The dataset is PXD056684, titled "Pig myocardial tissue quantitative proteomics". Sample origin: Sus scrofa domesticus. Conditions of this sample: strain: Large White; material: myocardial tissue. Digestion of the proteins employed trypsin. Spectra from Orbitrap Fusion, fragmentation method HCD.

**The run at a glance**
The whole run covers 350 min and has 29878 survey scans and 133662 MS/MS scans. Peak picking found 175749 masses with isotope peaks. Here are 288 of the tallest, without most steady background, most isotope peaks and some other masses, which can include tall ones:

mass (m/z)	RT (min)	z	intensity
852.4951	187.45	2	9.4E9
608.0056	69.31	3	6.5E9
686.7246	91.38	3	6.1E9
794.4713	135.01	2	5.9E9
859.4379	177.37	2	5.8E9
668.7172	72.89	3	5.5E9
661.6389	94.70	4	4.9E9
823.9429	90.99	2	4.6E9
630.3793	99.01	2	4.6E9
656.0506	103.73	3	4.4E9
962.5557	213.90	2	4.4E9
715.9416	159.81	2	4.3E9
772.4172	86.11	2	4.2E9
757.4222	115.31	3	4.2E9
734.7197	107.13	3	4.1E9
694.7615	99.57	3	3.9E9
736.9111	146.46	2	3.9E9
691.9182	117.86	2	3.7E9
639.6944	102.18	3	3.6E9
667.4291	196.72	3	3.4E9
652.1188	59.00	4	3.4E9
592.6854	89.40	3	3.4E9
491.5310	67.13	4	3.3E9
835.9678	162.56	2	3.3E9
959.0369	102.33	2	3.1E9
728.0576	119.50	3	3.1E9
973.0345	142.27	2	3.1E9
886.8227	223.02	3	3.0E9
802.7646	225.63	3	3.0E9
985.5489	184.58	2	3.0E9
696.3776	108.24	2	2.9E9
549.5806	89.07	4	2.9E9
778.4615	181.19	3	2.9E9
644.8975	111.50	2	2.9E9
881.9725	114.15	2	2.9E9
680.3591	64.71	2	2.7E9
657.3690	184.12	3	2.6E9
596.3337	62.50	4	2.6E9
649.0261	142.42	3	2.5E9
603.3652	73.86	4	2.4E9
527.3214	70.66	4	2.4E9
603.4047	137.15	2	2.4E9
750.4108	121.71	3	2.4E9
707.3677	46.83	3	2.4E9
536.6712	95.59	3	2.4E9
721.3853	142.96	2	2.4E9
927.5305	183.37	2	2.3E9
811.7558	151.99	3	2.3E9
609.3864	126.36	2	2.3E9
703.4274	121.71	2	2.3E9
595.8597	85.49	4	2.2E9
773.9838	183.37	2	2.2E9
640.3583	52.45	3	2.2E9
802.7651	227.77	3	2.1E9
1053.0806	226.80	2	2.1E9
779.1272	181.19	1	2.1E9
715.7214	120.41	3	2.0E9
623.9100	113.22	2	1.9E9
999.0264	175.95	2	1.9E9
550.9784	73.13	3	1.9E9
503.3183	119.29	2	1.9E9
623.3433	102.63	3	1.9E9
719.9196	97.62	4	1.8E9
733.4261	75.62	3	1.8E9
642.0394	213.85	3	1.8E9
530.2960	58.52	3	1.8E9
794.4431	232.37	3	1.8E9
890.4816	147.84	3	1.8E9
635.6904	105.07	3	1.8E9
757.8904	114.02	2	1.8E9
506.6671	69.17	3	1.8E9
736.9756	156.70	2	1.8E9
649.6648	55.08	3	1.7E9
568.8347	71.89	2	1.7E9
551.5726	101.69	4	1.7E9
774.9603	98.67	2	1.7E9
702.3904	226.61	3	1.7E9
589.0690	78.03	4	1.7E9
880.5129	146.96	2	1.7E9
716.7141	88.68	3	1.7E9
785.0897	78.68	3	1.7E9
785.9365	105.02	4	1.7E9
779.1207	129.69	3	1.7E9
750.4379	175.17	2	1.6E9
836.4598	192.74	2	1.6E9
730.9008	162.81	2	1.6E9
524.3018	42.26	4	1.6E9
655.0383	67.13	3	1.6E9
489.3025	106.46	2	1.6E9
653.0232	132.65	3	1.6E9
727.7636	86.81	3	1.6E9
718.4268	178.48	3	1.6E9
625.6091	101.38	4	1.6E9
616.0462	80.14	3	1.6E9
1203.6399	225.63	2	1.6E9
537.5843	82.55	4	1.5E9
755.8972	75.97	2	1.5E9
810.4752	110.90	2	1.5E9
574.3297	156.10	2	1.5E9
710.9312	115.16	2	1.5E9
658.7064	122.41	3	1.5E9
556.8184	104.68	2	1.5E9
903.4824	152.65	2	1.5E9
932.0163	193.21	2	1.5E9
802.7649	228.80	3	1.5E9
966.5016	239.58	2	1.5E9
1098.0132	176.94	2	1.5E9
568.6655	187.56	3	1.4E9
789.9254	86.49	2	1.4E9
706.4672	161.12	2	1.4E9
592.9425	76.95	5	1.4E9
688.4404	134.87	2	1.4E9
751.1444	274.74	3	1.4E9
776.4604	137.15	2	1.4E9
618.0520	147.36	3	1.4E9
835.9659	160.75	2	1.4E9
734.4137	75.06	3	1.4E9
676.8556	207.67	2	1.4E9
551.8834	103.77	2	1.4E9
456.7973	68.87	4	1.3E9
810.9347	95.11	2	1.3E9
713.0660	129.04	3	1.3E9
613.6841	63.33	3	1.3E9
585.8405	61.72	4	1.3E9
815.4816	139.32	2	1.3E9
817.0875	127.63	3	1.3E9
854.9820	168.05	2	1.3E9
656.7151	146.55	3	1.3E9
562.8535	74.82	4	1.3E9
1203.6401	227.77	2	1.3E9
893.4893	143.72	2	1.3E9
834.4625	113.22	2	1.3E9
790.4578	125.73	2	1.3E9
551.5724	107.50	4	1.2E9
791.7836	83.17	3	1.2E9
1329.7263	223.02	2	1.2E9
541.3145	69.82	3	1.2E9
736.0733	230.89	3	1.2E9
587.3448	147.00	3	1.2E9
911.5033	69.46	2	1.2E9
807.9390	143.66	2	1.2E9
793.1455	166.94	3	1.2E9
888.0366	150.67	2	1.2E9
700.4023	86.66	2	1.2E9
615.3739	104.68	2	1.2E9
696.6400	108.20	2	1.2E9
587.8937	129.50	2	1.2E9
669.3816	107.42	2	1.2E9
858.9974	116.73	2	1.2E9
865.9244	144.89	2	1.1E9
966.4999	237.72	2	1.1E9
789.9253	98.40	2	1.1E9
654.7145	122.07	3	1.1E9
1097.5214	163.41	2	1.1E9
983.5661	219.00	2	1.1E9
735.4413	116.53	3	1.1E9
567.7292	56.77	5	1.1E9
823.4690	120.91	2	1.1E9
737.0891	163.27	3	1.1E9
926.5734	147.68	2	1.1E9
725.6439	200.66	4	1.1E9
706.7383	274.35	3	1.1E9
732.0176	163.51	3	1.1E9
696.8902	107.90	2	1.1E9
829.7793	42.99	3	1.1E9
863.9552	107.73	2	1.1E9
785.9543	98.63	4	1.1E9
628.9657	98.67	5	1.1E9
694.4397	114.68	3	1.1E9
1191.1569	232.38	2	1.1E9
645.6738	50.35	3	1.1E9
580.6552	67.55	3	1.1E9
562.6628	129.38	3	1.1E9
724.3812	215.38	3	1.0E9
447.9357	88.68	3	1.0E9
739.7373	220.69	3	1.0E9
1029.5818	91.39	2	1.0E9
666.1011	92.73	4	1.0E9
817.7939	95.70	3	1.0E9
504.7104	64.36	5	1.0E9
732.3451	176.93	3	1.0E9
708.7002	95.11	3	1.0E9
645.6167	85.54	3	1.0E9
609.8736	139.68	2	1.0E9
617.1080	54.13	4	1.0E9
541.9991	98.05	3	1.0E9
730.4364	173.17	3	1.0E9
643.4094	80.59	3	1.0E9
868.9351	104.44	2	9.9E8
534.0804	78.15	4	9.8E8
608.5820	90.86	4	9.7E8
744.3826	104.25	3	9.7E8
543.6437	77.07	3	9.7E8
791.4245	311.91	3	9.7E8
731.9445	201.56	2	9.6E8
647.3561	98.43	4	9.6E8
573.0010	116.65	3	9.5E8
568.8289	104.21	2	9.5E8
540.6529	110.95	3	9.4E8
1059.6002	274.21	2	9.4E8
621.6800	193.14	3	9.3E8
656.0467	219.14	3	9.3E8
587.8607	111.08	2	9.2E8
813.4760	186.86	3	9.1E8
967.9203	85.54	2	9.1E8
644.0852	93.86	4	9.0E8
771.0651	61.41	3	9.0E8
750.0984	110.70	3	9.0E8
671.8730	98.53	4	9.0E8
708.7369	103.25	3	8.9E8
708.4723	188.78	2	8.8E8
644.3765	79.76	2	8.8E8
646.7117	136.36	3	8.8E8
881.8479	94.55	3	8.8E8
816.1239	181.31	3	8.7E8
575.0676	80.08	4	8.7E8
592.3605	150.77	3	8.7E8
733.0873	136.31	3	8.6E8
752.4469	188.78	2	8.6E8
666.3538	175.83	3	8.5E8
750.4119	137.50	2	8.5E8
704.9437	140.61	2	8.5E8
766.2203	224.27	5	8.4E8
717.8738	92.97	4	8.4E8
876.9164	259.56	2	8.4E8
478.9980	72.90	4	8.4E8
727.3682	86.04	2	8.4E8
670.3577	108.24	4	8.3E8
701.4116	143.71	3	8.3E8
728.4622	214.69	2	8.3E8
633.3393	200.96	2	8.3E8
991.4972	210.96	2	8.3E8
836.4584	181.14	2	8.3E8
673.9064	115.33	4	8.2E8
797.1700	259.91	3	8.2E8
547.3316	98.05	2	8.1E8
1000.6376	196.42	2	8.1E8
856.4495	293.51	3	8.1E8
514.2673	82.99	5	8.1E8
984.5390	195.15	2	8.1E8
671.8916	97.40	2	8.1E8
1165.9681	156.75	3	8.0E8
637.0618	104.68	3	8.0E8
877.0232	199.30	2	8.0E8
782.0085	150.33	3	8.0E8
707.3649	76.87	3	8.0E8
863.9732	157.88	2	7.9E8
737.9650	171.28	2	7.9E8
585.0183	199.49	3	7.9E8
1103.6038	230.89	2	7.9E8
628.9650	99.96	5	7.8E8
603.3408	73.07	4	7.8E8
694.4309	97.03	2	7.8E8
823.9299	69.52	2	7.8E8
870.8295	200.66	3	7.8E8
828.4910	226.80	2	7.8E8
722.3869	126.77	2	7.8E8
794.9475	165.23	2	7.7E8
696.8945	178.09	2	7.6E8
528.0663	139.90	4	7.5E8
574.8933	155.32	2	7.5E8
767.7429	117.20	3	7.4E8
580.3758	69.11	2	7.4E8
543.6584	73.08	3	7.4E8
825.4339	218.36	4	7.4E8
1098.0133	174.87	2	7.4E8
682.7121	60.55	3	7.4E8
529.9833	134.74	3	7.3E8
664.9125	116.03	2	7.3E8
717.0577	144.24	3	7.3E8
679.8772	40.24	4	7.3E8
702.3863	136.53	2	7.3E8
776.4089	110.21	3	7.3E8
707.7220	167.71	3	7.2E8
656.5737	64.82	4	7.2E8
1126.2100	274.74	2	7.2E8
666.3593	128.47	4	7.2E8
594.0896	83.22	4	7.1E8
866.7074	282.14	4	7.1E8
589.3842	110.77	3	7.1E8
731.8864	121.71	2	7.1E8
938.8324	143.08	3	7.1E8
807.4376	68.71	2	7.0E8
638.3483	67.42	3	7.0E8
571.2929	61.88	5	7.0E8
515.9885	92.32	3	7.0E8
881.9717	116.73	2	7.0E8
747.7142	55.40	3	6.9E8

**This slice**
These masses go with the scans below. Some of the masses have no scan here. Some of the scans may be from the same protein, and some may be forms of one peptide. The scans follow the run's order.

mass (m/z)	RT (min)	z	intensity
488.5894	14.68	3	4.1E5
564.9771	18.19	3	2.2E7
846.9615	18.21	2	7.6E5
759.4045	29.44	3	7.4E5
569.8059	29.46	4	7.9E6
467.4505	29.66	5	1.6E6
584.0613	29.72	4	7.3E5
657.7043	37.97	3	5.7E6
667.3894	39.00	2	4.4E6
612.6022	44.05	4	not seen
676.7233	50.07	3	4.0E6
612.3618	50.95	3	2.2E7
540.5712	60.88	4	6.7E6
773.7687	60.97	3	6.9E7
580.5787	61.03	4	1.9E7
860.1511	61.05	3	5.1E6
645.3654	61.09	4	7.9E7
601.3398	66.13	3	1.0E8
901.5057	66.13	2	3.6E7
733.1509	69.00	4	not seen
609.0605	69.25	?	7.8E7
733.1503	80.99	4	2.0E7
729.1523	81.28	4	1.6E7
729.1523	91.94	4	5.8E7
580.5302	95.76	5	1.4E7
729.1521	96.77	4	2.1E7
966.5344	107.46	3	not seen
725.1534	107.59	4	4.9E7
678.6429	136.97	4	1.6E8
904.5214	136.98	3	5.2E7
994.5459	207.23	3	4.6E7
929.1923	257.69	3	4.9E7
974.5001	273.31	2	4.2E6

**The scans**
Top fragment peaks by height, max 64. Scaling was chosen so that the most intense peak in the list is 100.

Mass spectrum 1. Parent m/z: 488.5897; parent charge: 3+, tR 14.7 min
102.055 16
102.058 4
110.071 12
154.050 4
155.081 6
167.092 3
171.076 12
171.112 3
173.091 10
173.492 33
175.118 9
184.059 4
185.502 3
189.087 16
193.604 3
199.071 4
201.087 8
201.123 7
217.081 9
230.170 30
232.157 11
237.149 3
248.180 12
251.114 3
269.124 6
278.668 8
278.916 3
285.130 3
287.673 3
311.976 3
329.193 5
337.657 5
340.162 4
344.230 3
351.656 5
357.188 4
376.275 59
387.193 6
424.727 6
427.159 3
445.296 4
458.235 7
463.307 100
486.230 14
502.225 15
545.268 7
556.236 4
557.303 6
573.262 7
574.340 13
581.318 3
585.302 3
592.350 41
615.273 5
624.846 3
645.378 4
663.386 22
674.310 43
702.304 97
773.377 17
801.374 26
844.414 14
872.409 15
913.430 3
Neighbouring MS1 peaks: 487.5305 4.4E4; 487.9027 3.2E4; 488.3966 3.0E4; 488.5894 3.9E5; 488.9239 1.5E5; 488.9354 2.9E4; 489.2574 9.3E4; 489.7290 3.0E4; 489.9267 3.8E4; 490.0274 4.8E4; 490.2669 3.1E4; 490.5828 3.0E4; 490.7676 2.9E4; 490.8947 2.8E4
Candidate: SEERAEVAESK[TMT6plex] [99%]
Source protein: Tropomyosin 2 (TPM2, A0A8D0X948)
What each peak is:
463.307 y2
702.304 b6
376.275 y1
674.310 a6
592.350 y3
230.170 tag ion
801.374 b7
663.386 y4
773.377 a7
189.087 a2
102.055 Imm-E
872.409 b8
502.225 b4
844.414 a8
486.230 int. EERA
574.340 y3-H2O
232.157 y2^2+
173.091 int. AE-CO
217.081 b2
201.087 int. AE
573.262 b5
545.268 a5
351.656 b6^2+
445.296 y2-H2O
556.236 b5-NH3
199.071 b2-H2O
645.378 y4-H2O
357.188 int. ERA
287.673 y3-H2O^2+
171.112 int. VA

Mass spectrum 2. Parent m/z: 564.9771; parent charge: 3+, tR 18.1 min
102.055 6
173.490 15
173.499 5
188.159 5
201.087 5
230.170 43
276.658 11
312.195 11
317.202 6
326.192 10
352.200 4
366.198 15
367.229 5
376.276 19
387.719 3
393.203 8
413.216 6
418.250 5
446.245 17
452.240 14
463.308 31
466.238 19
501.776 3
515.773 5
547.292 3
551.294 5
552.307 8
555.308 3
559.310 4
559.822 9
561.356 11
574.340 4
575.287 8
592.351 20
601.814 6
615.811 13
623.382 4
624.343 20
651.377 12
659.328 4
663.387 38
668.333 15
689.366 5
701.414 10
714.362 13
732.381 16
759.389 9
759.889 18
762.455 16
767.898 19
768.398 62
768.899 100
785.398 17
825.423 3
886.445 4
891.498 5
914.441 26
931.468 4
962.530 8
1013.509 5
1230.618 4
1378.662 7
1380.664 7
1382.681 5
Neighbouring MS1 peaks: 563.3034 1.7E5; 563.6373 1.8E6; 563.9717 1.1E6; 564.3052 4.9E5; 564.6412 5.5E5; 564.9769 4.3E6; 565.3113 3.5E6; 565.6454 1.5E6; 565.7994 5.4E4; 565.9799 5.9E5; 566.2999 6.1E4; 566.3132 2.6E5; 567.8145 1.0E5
Relative to scan 1, this peptide measures about 229.16 Da heavier. Shared peaks include that scan's y1, y2, y3 and y4. Moved by the same mass, divided by the ion's charge: that scan's b2 to 446.245, b6 to 931.468, b6^2+ to 466.238.
Candidate: [TMT6plex]-SEERAEVAESK[TMT6plex] [99%]
Source protein: Tropomyosin 2 (TPM2, A0A8D0X948)
What each peak is:
230.170 tag ion
663.387 y4
463.308 y2
914.441 b6-NH3
592.351 y3
624.343 y9^2+
466.238 b6^2+
376.276 y1
446.245 b2
785.398 b5-NH3
762.455 y5
366.198 b4^2+
615.811 b9^2+
714.362 b4-NH3
559.822 y8^2+
575.287 b3
962.530 y7
393.203 b5-NH3^2+
102.055 Imm-E
317.202 b1
891.498 y6
418.250 a2
551.294 b8^2+
201.087 int. AE
515.773 b7^2+
1013.509 b7-NH3
659.328 b10^2+
1230.618 b9
574.340 y3-H2O
931.468 b6
547.292 a3

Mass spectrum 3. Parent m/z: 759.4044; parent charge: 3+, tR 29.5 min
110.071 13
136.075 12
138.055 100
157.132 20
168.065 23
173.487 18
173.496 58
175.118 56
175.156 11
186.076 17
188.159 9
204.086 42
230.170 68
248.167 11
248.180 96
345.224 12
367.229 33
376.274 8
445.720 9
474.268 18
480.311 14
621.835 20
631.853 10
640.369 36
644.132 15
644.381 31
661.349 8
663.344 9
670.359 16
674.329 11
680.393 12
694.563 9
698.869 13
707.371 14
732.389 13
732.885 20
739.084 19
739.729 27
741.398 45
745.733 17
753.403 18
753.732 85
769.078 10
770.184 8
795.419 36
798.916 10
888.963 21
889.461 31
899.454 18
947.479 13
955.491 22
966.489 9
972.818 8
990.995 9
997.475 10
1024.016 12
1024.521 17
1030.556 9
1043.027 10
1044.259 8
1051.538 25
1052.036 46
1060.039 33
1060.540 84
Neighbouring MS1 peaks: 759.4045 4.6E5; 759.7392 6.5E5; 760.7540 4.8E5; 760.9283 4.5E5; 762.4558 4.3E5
Candidate: [TMT6plex]-HIAEDSDRK[TMT6plex]YEEVAR [99%]
Source protein: Tropomyosin 2 (TPM2, A0A8D0X948)
What each peak is:
753.732 p-NH3^3+
230.170 tag ion
175.118 y1
1052.036 b14^2+ isotope
741.398 y10^2+
795.419 b5
640.369 y8^2+
367.229 b1
1051.538 b14^2+
955.491 y14^2+
732.885 y10-NH3^2+
474.268 y4
753.403 p-H2O^3+
480.311 b2
732.389 y10-H2O^2+
110.071 Imm-H
345.224 y3
136.075 Imm-Y
680.393 b4
798.916 y11^2+
997.475 b7
631.853 y8-NH3^2+
1043.027 b14-NH3^2+
966.489 b12^2+

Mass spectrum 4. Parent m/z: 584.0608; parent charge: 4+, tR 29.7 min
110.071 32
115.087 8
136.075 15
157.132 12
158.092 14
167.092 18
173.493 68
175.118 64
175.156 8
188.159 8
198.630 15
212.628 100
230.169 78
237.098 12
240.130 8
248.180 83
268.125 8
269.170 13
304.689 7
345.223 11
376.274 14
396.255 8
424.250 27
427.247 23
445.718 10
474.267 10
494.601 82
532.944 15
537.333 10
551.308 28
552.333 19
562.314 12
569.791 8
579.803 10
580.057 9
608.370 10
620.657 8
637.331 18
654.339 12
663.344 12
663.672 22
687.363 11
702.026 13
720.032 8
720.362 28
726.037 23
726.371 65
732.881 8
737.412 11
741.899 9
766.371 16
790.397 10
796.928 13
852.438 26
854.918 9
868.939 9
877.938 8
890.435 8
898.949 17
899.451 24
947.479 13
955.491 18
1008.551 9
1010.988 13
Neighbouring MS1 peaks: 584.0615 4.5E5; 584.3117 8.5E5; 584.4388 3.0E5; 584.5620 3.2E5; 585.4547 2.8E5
Against scan 3, the neutral mass is about 57.02 Da heavier. Recurring here: that scan's y1, y3, y4 and y14^2+. Shifted by that mass: that scan's b1 to 424.250, b2 to 537.333, b4 to 737.412, b5 to 852.438.
Candidate: [TMT6plex]-H[Carbamidomethyl]IAEDSDRK[TMT6plex]YEEVAR [90%]
Source protein: Tropomyosin 2 (TPM2, A0A8D0X948)
What each peak is:
212.628 b1^2+
494.601 y10^3+
230.169 tag ion
175.118 y1
110.071 Imm-H
424.250 b1
852.438 b5
899.451 y13^2+ isotope
427.247 y8^3+
663.672 b12^3+
955.491 y14^2+
637.331 y14^3+
898.949 y13^2+
766.371 y6
532.944 y11^3+
136.075 Imm-Y
158.092 y1-NH3
269.170 b2^2+
562.314 y7^2+
737.412 b4
345.223 y3
608.370 b3
579.803 p-NH3^4+
790.397 y11-NH3^2+
474.267 y4
537.333 b2
580.057 p-NH3^4+ isotope
854.918 y12-NH3^2+
890.435 y13-NH3^2+
396.255 a1
732.881 y10-NH3^2+
620.657 b11^3+
304.689 b3^2+

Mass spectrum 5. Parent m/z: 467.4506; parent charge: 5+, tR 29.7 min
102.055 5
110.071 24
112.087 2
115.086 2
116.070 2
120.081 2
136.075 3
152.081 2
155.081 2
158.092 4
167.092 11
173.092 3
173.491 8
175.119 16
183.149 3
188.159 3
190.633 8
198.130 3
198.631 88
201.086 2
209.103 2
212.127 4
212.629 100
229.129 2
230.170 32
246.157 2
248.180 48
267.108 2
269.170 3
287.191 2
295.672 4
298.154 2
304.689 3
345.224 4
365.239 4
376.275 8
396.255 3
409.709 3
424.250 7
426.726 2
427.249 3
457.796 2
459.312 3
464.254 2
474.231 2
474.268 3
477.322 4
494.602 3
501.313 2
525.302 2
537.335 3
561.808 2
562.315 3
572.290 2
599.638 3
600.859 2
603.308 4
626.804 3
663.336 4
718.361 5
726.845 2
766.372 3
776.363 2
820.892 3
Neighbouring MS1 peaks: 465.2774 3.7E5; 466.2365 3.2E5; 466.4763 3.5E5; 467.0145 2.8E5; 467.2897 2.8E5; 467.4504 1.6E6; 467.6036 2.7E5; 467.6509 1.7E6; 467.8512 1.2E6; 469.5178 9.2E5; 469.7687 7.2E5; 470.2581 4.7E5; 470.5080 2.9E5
Same neutral mass as scan 4, in a different charge state and at about the same time. Recurring here: scan 4's b3^2+, y1, y3, y4, y6, y7^2+, y8^3+ and y10^3+.
Candidate: [TMT6plex]-H[Carbamidomethyl]IAEDSDRK[TMT6plex]YEEVAR [90%]
Source protein: Tropomyosin 2 (TPM2, A0A8D0X948)
What each peak is:
212.629 b1^2+
230.170 tag ion
110.071 Imm-H
175.119 y1
424.250 b1
102.055 Imm-E
158.092 y1-NH3
345.224 y3
603.308 y5
136.075 Imm-Y
173.092 int. AE-CO
269.170 b2^2+
427.249 y8^3+
474.268 y4
766.372 y6
304.689 b3^2+
599.638 y13^3+
494.602 y10^3+
396.255 a1
537.335 b2
562.315 y7^2+
246.157 y2
229.129 y2-NH3
112.087 Imm-R-NH3
426.726 b5^2+
201.086 int. AE

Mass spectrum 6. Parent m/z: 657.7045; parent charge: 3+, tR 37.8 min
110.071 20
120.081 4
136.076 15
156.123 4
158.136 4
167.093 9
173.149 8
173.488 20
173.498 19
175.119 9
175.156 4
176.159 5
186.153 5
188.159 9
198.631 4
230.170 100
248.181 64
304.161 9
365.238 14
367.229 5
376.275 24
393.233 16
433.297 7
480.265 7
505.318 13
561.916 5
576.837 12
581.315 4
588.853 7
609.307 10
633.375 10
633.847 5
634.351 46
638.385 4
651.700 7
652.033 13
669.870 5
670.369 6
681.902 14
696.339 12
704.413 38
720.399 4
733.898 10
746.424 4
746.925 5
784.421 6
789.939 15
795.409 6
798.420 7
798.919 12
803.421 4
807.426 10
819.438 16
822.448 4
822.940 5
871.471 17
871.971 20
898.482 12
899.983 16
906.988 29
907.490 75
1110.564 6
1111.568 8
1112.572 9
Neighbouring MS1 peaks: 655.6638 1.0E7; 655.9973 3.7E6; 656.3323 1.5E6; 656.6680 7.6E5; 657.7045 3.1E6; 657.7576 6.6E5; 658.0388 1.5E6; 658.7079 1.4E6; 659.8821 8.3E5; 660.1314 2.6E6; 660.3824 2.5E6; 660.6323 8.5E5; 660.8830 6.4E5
Candidate: [TMT6plex]-YSESVK[TMT6plex]DAQEK[TMT6plex] [99%]
Source protein: Tropomyosin 2 (TPM2, A0A8D0X948)
What each peak is:
230.170 tag ion
634.351 b7^2+
704.413 y4
376.275 y1
819.438 y5
393.233 b1
136.076 Imm-Y
789.939 y10^2+
681.902 y8^2+
365.238 a1
652.033 p-NH3^3+
505.318 y2
696.339 b4
798.919 b10^2+ isotope
576.837 b6^2+
609.307 b3
733.898 b9^2+
633.375 y3
588.853 y6^2+
651.700 p-H2O^3+
798.420 b10^2+
480.265 b2
670.369 b8^2+ isotope
795.409 b5
746.925 y9^2+ isotope
669.870 b8^2+
581.315 a3
746.424 y9^2+
638.385 y7^2+

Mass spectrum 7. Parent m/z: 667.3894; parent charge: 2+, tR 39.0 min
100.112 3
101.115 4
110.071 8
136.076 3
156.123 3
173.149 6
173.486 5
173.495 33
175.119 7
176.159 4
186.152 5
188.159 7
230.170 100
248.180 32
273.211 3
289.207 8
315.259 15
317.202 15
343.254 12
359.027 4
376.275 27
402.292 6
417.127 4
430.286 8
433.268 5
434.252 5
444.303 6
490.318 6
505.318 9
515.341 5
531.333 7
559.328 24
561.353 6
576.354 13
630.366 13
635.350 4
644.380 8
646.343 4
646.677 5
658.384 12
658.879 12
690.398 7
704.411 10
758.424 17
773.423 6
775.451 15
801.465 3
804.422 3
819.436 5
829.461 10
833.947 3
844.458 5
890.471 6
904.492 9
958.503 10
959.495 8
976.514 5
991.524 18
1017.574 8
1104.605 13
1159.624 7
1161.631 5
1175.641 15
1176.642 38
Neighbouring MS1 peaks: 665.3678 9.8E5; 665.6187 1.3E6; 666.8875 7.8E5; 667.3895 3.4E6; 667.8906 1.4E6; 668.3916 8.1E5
Candidate: no peptide assigned

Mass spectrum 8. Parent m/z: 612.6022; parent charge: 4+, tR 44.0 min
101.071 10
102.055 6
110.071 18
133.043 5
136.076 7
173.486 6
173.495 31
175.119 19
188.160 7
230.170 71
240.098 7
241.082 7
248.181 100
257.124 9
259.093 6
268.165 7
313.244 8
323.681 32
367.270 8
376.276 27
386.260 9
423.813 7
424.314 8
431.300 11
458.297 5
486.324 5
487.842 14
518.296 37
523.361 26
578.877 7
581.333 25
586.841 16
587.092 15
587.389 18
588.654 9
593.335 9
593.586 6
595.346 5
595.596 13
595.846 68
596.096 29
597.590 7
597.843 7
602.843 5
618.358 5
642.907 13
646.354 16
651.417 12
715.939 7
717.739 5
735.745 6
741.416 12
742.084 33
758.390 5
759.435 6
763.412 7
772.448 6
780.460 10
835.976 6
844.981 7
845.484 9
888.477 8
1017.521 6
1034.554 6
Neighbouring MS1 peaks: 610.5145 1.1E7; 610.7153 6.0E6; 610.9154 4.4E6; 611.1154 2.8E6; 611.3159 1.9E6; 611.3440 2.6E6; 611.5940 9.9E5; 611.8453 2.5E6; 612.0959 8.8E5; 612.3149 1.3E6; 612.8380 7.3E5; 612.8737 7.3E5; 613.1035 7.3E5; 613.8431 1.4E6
Candidate: C[Carbamidomethyl]K[TMT6plex]QLEEEQQALQK[TMT6plex]K[TMT6plex] [99%]
Source protein: Tropomyosin 2 (TPM2, A0A8D0X948)
What each peak is:
230.170 tag ion
518.296 b2
323.681 b3^2+
376.276 y1
523.361 y5^2+
587.389 y6^2+
646.354 b3
487.842 y4^2+
642.907 y7-NH3^2+
651.417 y7^2+
431.300 y3^2+
780.460 y9^2+
101.071 Imm-Q
845.484 y10^2+ isotope
888.477 b5
367.270 y2^2+
844.981 y10^2+
578.877 y6-NH3^2+
715.939 y8^2+
759.435 b4
835.976 y10-H2O^2+
102.055 Imm-E
1017.521 b6
618.358 a3
133.043 a1

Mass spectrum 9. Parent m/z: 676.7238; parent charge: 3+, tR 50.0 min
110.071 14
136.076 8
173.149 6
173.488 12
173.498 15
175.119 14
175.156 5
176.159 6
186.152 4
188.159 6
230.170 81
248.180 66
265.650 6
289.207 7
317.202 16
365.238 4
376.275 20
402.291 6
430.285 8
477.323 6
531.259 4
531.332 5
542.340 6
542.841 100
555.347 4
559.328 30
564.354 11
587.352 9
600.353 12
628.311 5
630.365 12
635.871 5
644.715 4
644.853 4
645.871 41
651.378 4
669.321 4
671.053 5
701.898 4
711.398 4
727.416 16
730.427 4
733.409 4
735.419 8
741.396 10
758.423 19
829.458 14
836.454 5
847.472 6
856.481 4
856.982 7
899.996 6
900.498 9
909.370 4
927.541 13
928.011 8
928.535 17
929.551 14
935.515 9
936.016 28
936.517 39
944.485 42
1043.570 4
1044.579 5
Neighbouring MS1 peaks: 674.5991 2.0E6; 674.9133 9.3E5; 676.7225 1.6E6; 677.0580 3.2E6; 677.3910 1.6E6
Candidate: [TMT6plex]-SLEAQADK[TMT6plex]YSTK[TMT6plex] [99%]
Source protein: Tropomyosin 2 (TPM2, A0A8D0X948)
What each peak is:
542.841 y5^2+
230.170 tag ion
944.485 b7
559.328 b3
376.275 y1
758.423 b5
727.416 y4
317.202 b1
829.458 b6
600.353 y6^2+
630.365 b4
564.354 y3
741.396 b5-NH3
430.285 b2
136.076 Imm-Y
735.419 y9^2+
289.207 a1
856.982 y11^2+ isotope
402.291 a2
847.472 y11-H2O^2+
477.323 y2
671.053 p-NH3^3+
531.332 a3
635.871 y7^2+
730.427 a5
651.378 b8^2+
856.481 y11^2+

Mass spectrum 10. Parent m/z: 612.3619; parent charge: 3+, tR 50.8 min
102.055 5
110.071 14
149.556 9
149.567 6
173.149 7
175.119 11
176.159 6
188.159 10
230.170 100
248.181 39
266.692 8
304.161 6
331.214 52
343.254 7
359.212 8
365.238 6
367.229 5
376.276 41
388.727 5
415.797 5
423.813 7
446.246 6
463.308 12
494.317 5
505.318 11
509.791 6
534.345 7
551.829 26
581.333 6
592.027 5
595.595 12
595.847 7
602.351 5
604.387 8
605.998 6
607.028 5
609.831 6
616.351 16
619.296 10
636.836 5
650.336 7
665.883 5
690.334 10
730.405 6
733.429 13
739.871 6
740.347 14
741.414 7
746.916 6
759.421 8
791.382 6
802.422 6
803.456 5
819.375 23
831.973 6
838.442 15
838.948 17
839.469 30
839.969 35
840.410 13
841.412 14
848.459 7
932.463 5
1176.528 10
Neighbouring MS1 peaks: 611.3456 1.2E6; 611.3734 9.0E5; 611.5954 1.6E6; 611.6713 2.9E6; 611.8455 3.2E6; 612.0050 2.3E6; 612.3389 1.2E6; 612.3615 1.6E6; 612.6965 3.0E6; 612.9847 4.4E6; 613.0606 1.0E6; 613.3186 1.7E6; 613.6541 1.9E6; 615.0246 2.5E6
Candidate: [TMT6plex]-LK[TMT6plex]GTEDEVEK[TMT6plex] [98%]
Source protein: Tropomyosin 2 (TPM2, A0A8D0X948)
What each peak is:
230.170 tag ion
376.276 y1
551.829 b6^2+
616.351 b7^2+
733.429 y4
505.318 y2
604.387 y3
343.254 b1
848.459 y5
746.916 y9^2+
730.405 b9^2+
665.883 b8^2+
102.055 Imm-E
494.317 b5^2+
Probable co-eluting peptide: [TMT6plex]-EMEAELEDERK[TMT6plex]/3 at m/z 612.98, with b3 619.296, b4 690.334, b5 819.375, b6 932.463, b8 1176.528

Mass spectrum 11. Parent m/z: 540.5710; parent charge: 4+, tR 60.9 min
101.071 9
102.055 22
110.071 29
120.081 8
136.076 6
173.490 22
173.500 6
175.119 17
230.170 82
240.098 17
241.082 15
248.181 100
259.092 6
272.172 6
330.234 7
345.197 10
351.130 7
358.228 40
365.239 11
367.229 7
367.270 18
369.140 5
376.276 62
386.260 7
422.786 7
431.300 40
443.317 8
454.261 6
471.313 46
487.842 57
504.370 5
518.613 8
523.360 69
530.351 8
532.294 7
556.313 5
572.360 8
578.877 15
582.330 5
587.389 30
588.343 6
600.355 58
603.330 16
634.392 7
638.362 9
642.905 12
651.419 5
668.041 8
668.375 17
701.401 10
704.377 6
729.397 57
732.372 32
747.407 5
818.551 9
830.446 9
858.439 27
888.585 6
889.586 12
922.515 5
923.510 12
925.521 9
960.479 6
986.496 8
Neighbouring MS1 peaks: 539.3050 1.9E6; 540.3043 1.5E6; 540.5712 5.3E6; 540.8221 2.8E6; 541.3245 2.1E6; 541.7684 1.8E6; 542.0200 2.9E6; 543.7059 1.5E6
Against scan 8, the neutral mass is about 288.12 Da lighter. The peaks in common include that scan's y1, y2^2+, y3^2+, y4^2+, y5^2+, y6^2+ and y7^2+. Shifted by that mass: scan 8's b3 to 358.228 (b1 here), b4 to 471.313 (b2 here), b5 to 600.355 (b3 here), b6 to 729.397 (b4 here).
Candidate: [TMT6plex]-QLEEEQQALQK[TMT6plex]K[TMT6plex] [99%]
Source protein: Tropomyosin 2 (TPM2, A0A8D0X948)
What each peak is:
230.170 tag ion
523.360 y5^2+
376.276 y1
600.355 b3
729.397 b4
487.842 y4^2+
471.313 b2
358.228 b1
431.300 y3^2+
587.389 y6^2+
858.439 b5
102.055 Imm-E
367.270 y2^2+
578.877 y6-NH3^2+
241.082 int. EE-H2O
642.905 y7-NH3^2+
701.401 a4
101.071 Imm-Q
830.446 a5
572.360 a3
443.317 a2
986.496 b6
330.234 a1
422.786 y3-NH3^2+
259.092 int. EE
651.419 y7^2+

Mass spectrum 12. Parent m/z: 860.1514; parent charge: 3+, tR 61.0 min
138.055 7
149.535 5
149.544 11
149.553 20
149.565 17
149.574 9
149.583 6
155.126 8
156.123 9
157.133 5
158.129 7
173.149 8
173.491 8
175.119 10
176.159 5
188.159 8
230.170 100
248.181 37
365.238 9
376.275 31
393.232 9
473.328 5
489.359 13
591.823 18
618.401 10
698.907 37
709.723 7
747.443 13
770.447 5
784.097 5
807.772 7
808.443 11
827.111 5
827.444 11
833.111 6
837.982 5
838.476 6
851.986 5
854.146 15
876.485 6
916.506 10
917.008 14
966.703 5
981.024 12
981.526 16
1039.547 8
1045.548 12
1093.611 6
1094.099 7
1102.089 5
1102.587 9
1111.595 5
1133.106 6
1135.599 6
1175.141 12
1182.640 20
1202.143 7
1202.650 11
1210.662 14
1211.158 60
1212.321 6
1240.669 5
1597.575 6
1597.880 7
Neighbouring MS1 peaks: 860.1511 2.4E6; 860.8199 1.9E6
Candidate: [TMT6plex]-YSTK[TMT6plex]EDK[TMT6plex]YEEEIK[TMT6plex] [99%]
Source protein: Tropomyosin 2 (TPM2, A0A8D0X948)
What each peak is:
230.170 tag ion
698.907 y7^2+
376.275 y1
1182.640 b6
591.823 b6^2+
981.526 b10^2+ isotope
854.146 p-H2O^3+
917.008 b9^2+ isotope
489.359 y2
747.443 y4
1045.548 b11^2+
981.024 b10^2+
916.506 b9^2+
618.401 y3
393.232 b1
1102.587 b12^2+ isotope
365.238 a1
1039.547 y6
1093.611 y12^2+
876.485 y5
1102.089 b12^2+
770.447 b7^2+
851.986 b8^2+

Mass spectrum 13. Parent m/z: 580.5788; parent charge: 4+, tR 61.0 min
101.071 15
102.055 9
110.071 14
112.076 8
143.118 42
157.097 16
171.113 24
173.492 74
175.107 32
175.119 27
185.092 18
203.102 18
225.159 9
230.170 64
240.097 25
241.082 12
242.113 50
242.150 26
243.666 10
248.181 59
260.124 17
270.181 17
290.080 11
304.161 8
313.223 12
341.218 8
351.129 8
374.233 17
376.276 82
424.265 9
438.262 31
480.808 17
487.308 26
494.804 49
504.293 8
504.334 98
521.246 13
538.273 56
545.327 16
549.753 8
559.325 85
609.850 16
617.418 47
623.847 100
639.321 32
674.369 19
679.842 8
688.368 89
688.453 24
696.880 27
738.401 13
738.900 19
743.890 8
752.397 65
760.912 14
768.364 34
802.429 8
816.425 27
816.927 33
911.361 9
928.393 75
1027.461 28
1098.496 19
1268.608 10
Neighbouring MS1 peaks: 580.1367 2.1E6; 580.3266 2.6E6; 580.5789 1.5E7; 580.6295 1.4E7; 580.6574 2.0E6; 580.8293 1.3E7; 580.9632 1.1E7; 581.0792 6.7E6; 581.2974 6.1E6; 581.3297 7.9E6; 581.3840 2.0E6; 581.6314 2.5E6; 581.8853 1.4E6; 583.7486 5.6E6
Candidate: [TMT6plex]-C[Carbamidomethyl]K[TMT6plex]QLEEEQQALQK[TMT6plex] [99%]
Source protein: Tropomyosin 2 (TPM2, A0A8D0X948)
What each peak is:
623.847 b6^2+
504.334 y2
688.368 b7^2+
559.325 b5^2+
376.276 y1
752.397 b8^2+
230.170 tag ion
494.804 b4^2+
617.418 y3
816.927 b9^2+ isotope
438.262 b3^2+
816.425 b9^2+
242.150 int. QL
487.308 y2-NH3
688.453 y4
374.233 b2^2+
101.071 Imm-Q
102.055 Imm-E
743.890 b8-NH3^2+

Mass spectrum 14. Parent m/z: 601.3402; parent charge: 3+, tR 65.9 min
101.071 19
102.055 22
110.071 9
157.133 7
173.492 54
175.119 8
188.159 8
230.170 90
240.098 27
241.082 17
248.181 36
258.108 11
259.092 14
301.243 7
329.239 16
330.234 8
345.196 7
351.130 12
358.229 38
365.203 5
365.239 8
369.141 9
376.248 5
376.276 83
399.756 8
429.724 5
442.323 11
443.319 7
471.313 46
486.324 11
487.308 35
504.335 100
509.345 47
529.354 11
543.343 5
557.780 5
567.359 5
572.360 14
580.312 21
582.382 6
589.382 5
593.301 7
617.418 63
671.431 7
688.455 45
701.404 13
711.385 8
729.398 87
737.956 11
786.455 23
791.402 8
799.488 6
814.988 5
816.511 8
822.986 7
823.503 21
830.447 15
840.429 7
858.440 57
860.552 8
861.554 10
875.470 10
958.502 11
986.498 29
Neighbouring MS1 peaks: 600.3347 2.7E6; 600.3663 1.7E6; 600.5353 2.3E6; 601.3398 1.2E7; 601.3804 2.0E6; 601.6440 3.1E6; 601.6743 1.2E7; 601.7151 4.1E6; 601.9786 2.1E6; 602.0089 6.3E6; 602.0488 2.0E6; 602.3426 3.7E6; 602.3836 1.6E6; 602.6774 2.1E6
Compared with scan 11, this peptide measures about 357.26 Da lighter. Shared peaks include scan 11's b1, b2, b4, b5, b6 and y1.
Candidate: [TMT6plex]-QLEEEQQALQK[TMT6plex] [99%]
Source protein: Tropomyosin 2 (TPM2, A0A8D0X948)
What each peak is:
504.335 y2
230.170 tag ion
729.398 b4
376.276 y1
617.418 y3
858.440 b5
471.313 b2
688.455 y4
358.229 b1
487.308 y2-NH3
986.498 b6
240.098 int. EQ-H2O
102.055 Imm-E
101.071 Imm-Q
241.082 int. EE-H2O
830.447 a5
572.360 a3
259.092 int. EE
701.404 a4
958.502 a6
486.324 y2-H2O
258.108 int. EQ
816.511 y5
330.234 a1
711.385 b4-H2O
443.319 a2
671.431 y4-NH3
840.429 b5-H2O
799.488 y5-NH3

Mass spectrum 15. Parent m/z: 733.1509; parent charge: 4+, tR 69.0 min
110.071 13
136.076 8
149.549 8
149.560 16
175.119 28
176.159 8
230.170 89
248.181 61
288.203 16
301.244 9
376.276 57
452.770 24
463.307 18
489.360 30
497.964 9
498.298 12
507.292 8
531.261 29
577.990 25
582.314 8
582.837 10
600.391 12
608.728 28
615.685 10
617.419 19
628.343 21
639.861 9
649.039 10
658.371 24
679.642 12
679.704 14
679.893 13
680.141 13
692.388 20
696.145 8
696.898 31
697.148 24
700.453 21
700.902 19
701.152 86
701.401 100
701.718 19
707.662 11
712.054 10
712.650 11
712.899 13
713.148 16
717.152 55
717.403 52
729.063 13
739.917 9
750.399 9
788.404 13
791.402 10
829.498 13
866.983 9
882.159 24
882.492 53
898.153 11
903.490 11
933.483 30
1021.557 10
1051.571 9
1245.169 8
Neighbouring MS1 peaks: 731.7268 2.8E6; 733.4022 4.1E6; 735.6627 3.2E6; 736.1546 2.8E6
Candidate: [TMT6plex]-AMK[TMT6plex]DEEK[TMT6plex]M[Oxidation]EIQEM[Oxidation]QLK[TMT6plex] [45%]; [TMT6plex]-AMK[TMT6plex]DEEK[TMT6plex]M[Oxidation]ELQEM[Oxidation]QLK[TMT6plex] [45%]
The I/L forms fit the peaks equally well.
Source protein: Tropomyosin 2 (TPM2, A0A8D0X948)
What each peak is (first sequence):
230.170 tag ion
376.276 y1
717.152 p-CH4SO^4+
717.403 p-CH4SO^4+ isotope
489.360 y2
452.770 b4^2+
700.453 y4-CH4SO
617.419 y3
679.704 b11^3+
829.498 y5-CH4SO
600.391 y3-NH3
1021.557 y6
507.292 b7^3+

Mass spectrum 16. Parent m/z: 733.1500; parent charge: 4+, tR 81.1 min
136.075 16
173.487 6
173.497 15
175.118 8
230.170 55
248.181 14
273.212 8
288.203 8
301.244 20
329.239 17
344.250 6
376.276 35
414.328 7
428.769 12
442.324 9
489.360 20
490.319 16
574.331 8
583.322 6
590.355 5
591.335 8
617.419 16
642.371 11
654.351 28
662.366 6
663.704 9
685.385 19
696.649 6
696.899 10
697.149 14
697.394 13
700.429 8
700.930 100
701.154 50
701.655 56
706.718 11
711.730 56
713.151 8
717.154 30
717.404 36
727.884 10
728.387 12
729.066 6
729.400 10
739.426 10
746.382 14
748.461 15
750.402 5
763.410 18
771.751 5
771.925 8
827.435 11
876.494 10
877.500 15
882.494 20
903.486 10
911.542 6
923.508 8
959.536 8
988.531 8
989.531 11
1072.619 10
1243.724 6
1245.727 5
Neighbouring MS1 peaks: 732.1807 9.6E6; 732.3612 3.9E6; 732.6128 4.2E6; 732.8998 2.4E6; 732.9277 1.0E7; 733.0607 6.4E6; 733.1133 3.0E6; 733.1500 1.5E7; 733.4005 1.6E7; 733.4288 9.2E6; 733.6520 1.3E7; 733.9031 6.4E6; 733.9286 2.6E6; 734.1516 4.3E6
Candidate: [TMT6plex]-AM[Oxidation]K[TMT6plex]DEEK[TMT6plex]M[Oxidation]EIQEMQLK[TMT6plex] [45%]; [TMT6plex]-AM[Oxidation]K[TMT6plex]DEEK[TMT6plex]M[Oxidation]ELQEMQLK[TMT6plex] [45%]
The I/L forms fit the peaks equally well.
Source protein: Tropomyosin 2 (TPM2, A0A8D0X948)
What each peak is (first sequence):
230.170 tag ion
717.404 p-CH4SO^4+ isotope
376.276 y1
717.154 p-CH4SO^4+
489.360 y2
617.419 y3
748.461 y4
877.500 y5
876.494 y10^2+
988.531 y6-NH3
273.212 a1

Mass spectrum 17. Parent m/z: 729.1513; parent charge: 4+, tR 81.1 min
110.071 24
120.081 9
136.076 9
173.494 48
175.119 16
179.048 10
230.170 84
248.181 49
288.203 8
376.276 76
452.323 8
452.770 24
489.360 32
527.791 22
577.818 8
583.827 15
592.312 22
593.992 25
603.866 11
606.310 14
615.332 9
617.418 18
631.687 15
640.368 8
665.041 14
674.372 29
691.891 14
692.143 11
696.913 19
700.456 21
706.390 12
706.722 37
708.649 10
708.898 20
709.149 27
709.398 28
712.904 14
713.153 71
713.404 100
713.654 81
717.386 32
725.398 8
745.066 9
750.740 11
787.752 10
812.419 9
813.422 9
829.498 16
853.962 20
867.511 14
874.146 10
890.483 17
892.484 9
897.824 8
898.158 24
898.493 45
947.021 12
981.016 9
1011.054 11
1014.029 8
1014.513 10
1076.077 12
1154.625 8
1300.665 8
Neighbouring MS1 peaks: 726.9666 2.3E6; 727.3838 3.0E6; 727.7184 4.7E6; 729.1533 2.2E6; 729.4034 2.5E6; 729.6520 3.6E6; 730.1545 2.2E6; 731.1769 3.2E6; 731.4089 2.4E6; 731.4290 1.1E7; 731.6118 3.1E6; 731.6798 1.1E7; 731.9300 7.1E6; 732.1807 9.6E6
Candidate: [TMT6plex]-AMK[TMT6plex]DEEK[TMT6plex]MEIQEM[Oxidation]QLK[TMT6plex] [50%]; [TMT6plex]-AMK[TMT6plex]DEEK[TMT6plex]MELQEM[Oxidation]QLK[TMT6plex] [50%]
The I/L forms fit the peaks equally well.
Source protein: Tropomyosin 2 (TPM2, A0A8D0X948)
What each peak is (first sequence):
713.404 p-CH4SO^4+ isotope
230.170 tag ion
713.654 p-CH4SO^4+ 2nd isotope
376.276 y1
713.153 p-CH4SO^4+
717.386 b12^3+
489.360 y2
674.372 b11^3+
593.992 b9^3+
452.770 b4^2+
700.456 y4-CH4SO
617.418 y3
890.483 b9^2+
829.498 y5-CH4SO
631.687 b10^3+
947.021 b10^2+
1011.054 b11^2+

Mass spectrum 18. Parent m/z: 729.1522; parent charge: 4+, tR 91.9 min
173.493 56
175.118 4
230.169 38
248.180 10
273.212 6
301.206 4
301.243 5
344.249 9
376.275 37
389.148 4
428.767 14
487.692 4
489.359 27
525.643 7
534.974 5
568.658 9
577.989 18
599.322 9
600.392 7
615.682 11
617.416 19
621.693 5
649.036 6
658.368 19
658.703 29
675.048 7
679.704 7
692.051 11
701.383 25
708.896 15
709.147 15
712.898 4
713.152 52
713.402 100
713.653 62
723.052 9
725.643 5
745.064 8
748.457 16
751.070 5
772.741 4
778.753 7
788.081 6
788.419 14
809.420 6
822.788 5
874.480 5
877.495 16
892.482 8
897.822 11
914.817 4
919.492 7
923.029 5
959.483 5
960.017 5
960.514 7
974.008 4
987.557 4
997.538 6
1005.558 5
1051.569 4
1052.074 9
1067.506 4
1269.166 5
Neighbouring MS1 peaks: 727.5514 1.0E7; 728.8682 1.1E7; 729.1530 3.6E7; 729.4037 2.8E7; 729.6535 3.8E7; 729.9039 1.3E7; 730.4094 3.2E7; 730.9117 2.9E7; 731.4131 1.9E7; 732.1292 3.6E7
Candidate: [TMT6plex]-AM[Oxidation]K[TMT6plex]DEEK[TMT6plex]MEIQEMQLK[TMT6plex] [45%]; [TMT6plex]-AM[Oxidation]K[TMT6plex]DEEK[TMT6plex]MELQEMQLK[TMT6plex] [45%]; [TMT6plex]-AMK[TMT6plex]DEEK[TMT6plex]M[Oxidation]EIQEMQLK[TMT6plex] [10%]
Source protein: Tropomyosin 2 (TPM2, A0A8D0X948)
What each peak is (first sequence):
713.402 p-CH4SO^4+ isotope
713.653 p-CH4SO^4+ 2nd isotope
713.152 p-CH4SO^4+
230.169 tag ion
376.275 y1
489.359 y2
617.416 y3
748.457 y4
877.495 y5
599.322 b9^3+
600.392 y3-NH3
679.704 b11^3+
273.212 a1
997.538 y12^2+
822.788 y14^3+
1005.558 y6
987.557 y6-H2O
301.206 b1

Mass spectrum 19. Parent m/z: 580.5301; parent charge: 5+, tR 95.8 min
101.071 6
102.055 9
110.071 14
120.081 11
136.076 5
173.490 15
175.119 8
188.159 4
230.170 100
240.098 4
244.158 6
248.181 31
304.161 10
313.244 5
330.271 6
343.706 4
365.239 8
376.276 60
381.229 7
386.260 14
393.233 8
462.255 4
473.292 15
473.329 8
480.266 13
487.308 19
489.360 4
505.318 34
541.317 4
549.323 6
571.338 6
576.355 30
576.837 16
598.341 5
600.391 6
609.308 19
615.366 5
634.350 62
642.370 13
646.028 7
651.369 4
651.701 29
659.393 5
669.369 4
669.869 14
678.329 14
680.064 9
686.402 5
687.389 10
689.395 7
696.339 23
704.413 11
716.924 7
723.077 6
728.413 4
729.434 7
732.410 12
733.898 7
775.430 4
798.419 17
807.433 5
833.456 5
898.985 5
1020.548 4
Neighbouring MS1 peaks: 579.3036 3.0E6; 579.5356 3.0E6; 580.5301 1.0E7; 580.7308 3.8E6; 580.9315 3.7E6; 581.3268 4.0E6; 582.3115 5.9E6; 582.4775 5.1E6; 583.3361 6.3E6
Against scan 6, this peptide measures about 927.52 Da heavier. Shared peaks include scan 6's b4, b6^2+, b7^2+, b8^2+, b9^2+, b10^2+, y1 and y2.
Candidate: [TMT6plex]-YSESVK[TMT6plex]DAQEK[TMT6plex]LEQAEK[TMT6plex] [99%]
Source protein: Tropomyosin 2 (TPM2, A0A8D0X948)
What each peak is:
230.170 tag ion
634.350 b7^2+
376.276 y1
505.318 y2
576.355 y3
651.701 b11^3+
696.339 b4
609.308 b3
487.308 y2-H2O
798.419 b10^2+
576.837 b6^2+
473.292 int. K[TMT6plex]D
678.329 b4-H2O
669.869 b8^2+
480.266 b2
732.410 b13^3+
704.413 y4
687.389 y4-NH3
102.055 Imm-E
365.239 a1
393.233 b1
729.434 int. EK[TMT6plex]LE
716.924 y8^2+
733.898 b9^2+
689.395 b12^3+
101.071 Imm-Q
244.158 y2-H2O^2+
600.391 int. EK[TMT6plex]L
659.393 int. SVK[TMT6plex]D
833.456 y5
615.366 int. QEK[TMT6plex]
136.076 Imm-Y
686.402 y4-H2O
462.255 b2-H2O
343.706 y4-H2O^2+

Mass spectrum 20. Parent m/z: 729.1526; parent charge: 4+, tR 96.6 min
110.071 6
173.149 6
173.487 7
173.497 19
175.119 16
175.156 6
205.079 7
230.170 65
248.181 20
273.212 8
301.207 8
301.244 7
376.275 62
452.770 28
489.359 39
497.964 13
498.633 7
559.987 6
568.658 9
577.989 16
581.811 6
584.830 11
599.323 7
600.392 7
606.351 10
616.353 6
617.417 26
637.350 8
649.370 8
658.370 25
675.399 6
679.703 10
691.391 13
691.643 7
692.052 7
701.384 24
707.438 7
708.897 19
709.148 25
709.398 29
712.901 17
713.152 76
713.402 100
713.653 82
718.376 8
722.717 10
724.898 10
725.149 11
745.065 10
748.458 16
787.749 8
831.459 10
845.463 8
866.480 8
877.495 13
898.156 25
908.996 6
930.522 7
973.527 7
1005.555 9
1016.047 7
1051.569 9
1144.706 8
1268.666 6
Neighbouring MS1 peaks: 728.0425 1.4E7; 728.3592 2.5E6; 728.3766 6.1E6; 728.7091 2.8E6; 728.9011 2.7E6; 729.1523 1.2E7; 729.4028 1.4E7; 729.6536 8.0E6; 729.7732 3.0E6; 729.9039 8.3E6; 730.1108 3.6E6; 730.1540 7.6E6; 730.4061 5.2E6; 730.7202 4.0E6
Candidate: [TMT6plex]-AMK[TMT6plex]DEEK[TMT6plex]M[Oxidation]EIQEMQLK[TMT6plex] [50%]; [TMT6plex]-AMK[TMT6plex]DEEK[TMT6plex]M[Oxidation]ELQEMQLK[TMT6plex] [50%]
The I/L forms fit the peaks equally well.
Source protein: Tropomyosin 2 (TPM2, A0A8D0X948)
What each peak is (first sequence):
713.402 p-CH4SO^4+ isotope
713.653 p-CH4SO^4+ 2nd isotope
713.152 p-CH4SO^4+
230.170 tag ion
376.275 y1
489.359 y2
452.770 b4^2+
617.417 y3
748.458 y4
877.495 y5
725.149 p-NH3^4+ isotope
722.717 b12^3+
724.898 p-NH3^4+
679.703 b11^3+
1005.555 y6
273.212 a1
301.207 b1
599.323 b9^3+
600.392 y3-NH3
616.353 int. EEK[TMT6plex]
581.811 b6^2+
Probable co-eluting peptide: [TMT6plex]-AGVTC[Carbamidomethyl]IVLPAENK[TMT6plex]K[TMT6plex]/3 at m/z 729.78, with b5 718.376, b6 831.459, b7 930.522, y6 1144.706

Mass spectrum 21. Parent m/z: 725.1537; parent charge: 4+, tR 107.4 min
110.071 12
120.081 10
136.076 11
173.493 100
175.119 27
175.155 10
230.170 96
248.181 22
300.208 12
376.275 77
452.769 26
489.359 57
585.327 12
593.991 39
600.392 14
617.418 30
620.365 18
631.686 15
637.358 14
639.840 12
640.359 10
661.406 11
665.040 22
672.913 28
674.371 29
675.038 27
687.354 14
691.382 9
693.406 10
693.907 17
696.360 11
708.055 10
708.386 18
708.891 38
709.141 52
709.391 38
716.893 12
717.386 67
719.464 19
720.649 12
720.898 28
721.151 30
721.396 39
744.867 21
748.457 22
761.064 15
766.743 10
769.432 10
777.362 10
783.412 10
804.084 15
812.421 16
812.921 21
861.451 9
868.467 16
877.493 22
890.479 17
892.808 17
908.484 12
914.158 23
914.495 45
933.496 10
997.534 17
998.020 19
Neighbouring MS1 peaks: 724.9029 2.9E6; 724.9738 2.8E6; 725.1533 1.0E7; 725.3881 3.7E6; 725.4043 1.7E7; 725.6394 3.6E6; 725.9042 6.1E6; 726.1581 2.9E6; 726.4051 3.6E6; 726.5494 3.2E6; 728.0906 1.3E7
Candidate: [TMT6plex]-AMK[TMT6plex]DEEK[TMT6plex]MEIQEMQLK[TMT6plex] [50%]; [TMT6plex]-AMK[TMT6plex]DEEK[TMT6plex]MELQEMQLK[TMT6plex] [50%]
The I/L forms fit the peaks equally well.
Source protein: Tropomyosin 2 (TPM2, A0A8D0X948)
What each peak is (first sequence):
230.170 tag ion
376.275 y1
717.386 b12^3+
489.359 y2
721.396 p-NH3^4+ 2nd isotope
593.991 b9^3+
617.418 y3
721.151 p-NH3^4+ isotope
674.371 b11^3+
720.898 p-NH3^4+
452.769 b4^2+
748.457 y4
877.493 y5
997.534 y12^2+
890.479 b9^2+
631.686 b10^3+
761.064 b13^3+
600.392 y3-NH3
720.649 p-H2O^4+

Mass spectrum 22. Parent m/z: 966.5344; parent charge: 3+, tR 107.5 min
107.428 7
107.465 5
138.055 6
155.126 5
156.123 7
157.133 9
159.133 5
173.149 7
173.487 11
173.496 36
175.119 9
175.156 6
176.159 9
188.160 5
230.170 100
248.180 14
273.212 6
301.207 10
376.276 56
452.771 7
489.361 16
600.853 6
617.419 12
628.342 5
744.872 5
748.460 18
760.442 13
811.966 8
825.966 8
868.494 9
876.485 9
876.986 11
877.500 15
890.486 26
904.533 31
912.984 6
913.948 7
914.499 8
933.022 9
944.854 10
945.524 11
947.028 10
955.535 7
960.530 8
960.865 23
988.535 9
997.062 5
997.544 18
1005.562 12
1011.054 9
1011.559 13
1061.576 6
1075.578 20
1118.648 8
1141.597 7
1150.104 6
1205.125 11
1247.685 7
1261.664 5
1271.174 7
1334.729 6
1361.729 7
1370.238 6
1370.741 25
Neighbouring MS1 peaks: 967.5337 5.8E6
Candidate: [TMT6plex]-AMK[TMT6plex]DEEK[TMT6plex]MEIQEMQLK[TMT6plex] [50%]; [TMT6plex]-AMK[TMT6plex]DEEK[TMT6plex]MELQEMQLK[TMT6plex] [50%]
The I/L forms fit the peaks equally well.
Source protein: Tropomyosin 2 (TPM2, A0A8D0X948)
What each peak is (first sequence):
230.170 tag ion
376.276 y1
904.533 b4
890.486 b9^2+
960.865 p-NH3^3+
1075.578 b12^2+
997.544 y12^2+
748.460 y4
489.361 y2
877.500 y5
1011.559 b11^2+ isotope
760.442 b7^2+
617.419 y3
1005.562 y6
1205.125 b14^2+
301.207 b1
947.028 b10^2+
988.535 y6-NH3
933.022 y11^2+
1011.054 b11^2+
868.494 y10^2+
960.530 p-H2O^3+
1118.648 y7
825.966 b8^2+
1247.685 y8
452.771 b4^2+
273.212 a1
1261.664 b15^2+

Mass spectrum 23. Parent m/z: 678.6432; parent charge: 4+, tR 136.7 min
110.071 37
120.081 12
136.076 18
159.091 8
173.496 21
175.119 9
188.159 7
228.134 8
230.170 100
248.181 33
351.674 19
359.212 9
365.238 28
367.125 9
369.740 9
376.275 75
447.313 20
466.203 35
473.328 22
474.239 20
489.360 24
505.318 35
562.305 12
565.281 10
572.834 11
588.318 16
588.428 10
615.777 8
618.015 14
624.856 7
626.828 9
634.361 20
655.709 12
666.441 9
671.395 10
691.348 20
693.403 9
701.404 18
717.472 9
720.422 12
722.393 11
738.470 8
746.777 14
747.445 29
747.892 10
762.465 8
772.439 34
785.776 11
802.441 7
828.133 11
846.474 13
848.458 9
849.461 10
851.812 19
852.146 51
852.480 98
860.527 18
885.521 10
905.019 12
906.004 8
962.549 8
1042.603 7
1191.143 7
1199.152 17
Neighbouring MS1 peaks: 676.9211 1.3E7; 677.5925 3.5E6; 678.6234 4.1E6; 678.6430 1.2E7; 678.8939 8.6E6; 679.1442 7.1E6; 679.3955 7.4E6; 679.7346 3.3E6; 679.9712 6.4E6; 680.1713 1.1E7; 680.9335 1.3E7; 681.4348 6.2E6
Candidate: [TMT6plex]-EDK[TMT6plex]YEEEIK[TMT6plex]LLEEK[TMT6plex] [99%]
Source protein: Tropomyosin 2 (TPM2, A0A8D0X948)
What each peak is:
230.170 tag ion
376.275 y1
505.318 y2
747.445 y4
634.361 y3
691.348 b7^2+
474.239 b2
136.076 Imm-Y
860.527 y5
746.777 y12^3+
618.015 b9^3+
655.709 b10^3+
562.305 b5^2+
747.892 b8^2+
626.828 b6^2+
359.212 b1
693.403 b11^3+

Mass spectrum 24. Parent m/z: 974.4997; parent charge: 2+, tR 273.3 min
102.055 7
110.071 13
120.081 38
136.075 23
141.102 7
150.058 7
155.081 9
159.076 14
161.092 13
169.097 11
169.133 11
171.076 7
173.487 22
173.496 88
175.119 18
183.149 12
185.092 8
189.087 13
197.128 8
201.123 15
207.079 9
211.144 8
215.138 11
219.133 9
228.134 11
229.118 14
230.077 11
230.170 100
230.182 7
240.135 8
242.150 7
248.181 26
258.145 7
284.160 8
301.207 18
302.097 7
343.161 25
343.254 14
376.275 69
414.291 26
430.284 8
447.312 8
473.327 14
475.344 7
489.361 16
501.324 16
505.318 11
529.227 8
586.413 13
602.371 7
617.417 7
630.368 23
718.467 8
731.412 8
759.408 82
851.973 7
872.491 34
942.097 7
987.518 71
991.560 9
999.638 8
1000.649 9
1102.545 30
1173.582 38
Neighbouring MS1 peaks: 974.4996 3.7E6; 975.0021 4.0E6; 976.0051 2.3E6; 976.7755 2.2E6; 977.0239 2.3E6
Candidate: [TMT6plex]-AISEELDN[Deamidated]ALNDITSL [99%]
Source protein: Tropomyosin 2 (TPM2, A0A8D0X948)
What each peak is:
230.170 tag ion
759.408 b5
987.518 b7
1173.582 b9
872.491 b6
1102.545 b8
414.291 b2
343.161 int. LND
630.368 b4
301.207 b1
501.324 b3
201.123 y2-H2O
473.327 a3
219.133 y2
731.412 a5
302.097 int. DN[Deamidated]A
102.055 Imm-E
602.371 a4

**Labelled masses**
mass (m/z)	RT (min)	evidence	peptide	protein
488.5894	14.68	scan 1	SEERAEVAESK[TMT6plex]	TPM2
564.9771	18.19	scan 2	[TMT6plex]-SEERAEVAESK[TMT6plex]	TPM2
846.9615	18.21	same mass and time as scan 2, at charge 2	[TMT6plex]-SEERAEVAESK[TMT6plex]	TPM2
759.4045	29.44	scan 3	[TMT6plex]-HIAEDSDRK[TMT6plex]YEEVAR	TPM2
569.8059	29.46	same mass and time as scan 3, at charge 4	[TMT6plex]-HIAEDSDRK[TMT6plex]YEEVAR	TPM2
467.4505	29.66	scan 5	[TMT6plex]-H[Carbamidomethyl]IAEDSDRK[TMT6plex]YEEVAR	TPM2
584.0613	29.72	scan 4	[TMT6plex]-H[Carbamidomethyl]IAEDSDRK[TMT6plex]YEEVAR	TPM2
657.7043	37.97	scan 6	[TMT6plex]-YSESVK[TMT6plex]DAQEK[TMT6plex]	TPM2
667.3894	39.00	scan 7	unknown	-
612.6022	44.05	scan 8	C[Carbamidomethyl]K[TMT6plex]QLEEEQQALQK[TMT6plex]K[TMT6plex]	TPM2
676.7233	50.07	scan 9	[TMT6plex]-SLEAQADK[TMT6plex]YSTK[TMT6plex]	TPM2
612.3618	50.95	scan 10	[TMT6plex]-LK[TMT6plex]GTEDEVEK[TMT6plex]	TPM2
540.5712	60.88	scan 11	[TMT6plex]-QLEEEQQALQK[TMT6plex]K[TMT6plex]	TPM2
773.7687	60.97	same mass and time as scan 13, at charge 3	[TMT6plex]-C[Carbamidomethyl]K[TMT6plex]QLEEEQQALQK[TMT6plex]	TPM2
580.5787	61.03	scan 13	[TMT6plex]-C[Carbamidomethyl]K[TMT6plex]QLEEEQQALQK[TMT6plex]	TPM2
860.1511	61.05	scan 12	[TMT6plex]-YSTK[TMT6plex]EDK[TMT6plex]YEEEIK[TMT6plex]	TPM2
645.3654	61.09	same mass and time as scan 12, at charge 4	[TMT6plex]-YSTK[TMT6plex]EDK[TMT6plex]YEEEIK[TMT6plex]	TPM2
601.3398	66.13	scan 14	[TMT6plex]-QLEEEQQALQK[TMT6plex]	TPM2
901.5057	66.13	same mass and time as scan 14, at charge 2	[TMT6plex]-QLEEEQQALQK[TMT6plex]	TPM2
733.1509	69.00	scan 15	[TMT6plex]-AMK[TMT6plex]DEEK[TMT6plex]M[Oxidation]EIQEM[Oxidation]QLK[TMT6plex] (I or L uncertain)	TPM2
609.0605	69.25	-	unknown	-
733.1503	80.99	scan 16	[TMT6plex]-AM[Oxidation]K[TMT6plex]DEEK[TMT6plex]M[Oxidation]EIQEMQLK[TMT6plex] (I or L uncertain)	TPM2
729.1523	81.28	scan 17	[TMT6plex]-AMK[TMT6plex]DEEK[TMT6plex]MEIQEM[Oxidation]QLK[TMT6plex] (I or L uncertain)	TPM2
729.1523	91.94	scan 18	[TMT6plex]-AM[Oxidation]K[TMT6plex]DEEK[TMT6plex]MEIQEMQLK[TMT6plex] (site uncertain)	TPM2
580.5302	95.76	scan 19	[TMT6plex]-YSESVK[TMT6plex]DAQEK[TMT6plex]LEQAEK[TMT6plex]	TPM2
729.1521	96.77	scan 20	[TMT6plex]-AMK[TMT6plex]DEEK[TMT6plex]M[Oxidation]EIQEMQLK[TMT6plex] (I or L uncertain)	TPM2
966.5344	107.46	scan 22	[TMT6plex]-AMK[TMT6plex]DEEK[TMT6plex]MEIQEMQLK[TMT6plex] (I or L uncertain)	TPM2
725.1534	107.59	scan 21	[TMT6plex]-AMK[TMT6plex]DEEK[TMT6plex]MEIQEMQLK[TMT6plex] (I or L uncertain)	TPM2
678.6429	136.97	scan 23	[TMT6plex]-EDK[TMT6plex]YEEEIK[TMT6plex]LLEEK[TMT6plex]	TPM2
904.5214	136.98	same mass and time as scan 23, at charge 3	[TMT6plex]-EDK[TMT6plex]YEEEIK[TMT6plex]LLEEK[TMT6plex]	TPM2
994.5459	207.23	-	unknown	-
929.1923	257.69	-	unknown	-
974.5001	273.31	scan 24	[TMT6plex]-AISEELDN[Deamidated]ALNDITSL	TPM2

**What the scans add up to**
- Scans 1, 2, 3, 4, 5, 6, 8, 9, 10, 11, 12, 13, 14, 15, 16, 17, 18, 19, 20, 21, 22, 23 and 24: 14 peptides of Tropomyosin 2 (TPM2, A0A8D0X948). These scans cover residues 111-151, 209-224, 228-242, 254-264, 281-306 and 344-359 of its 359 residues.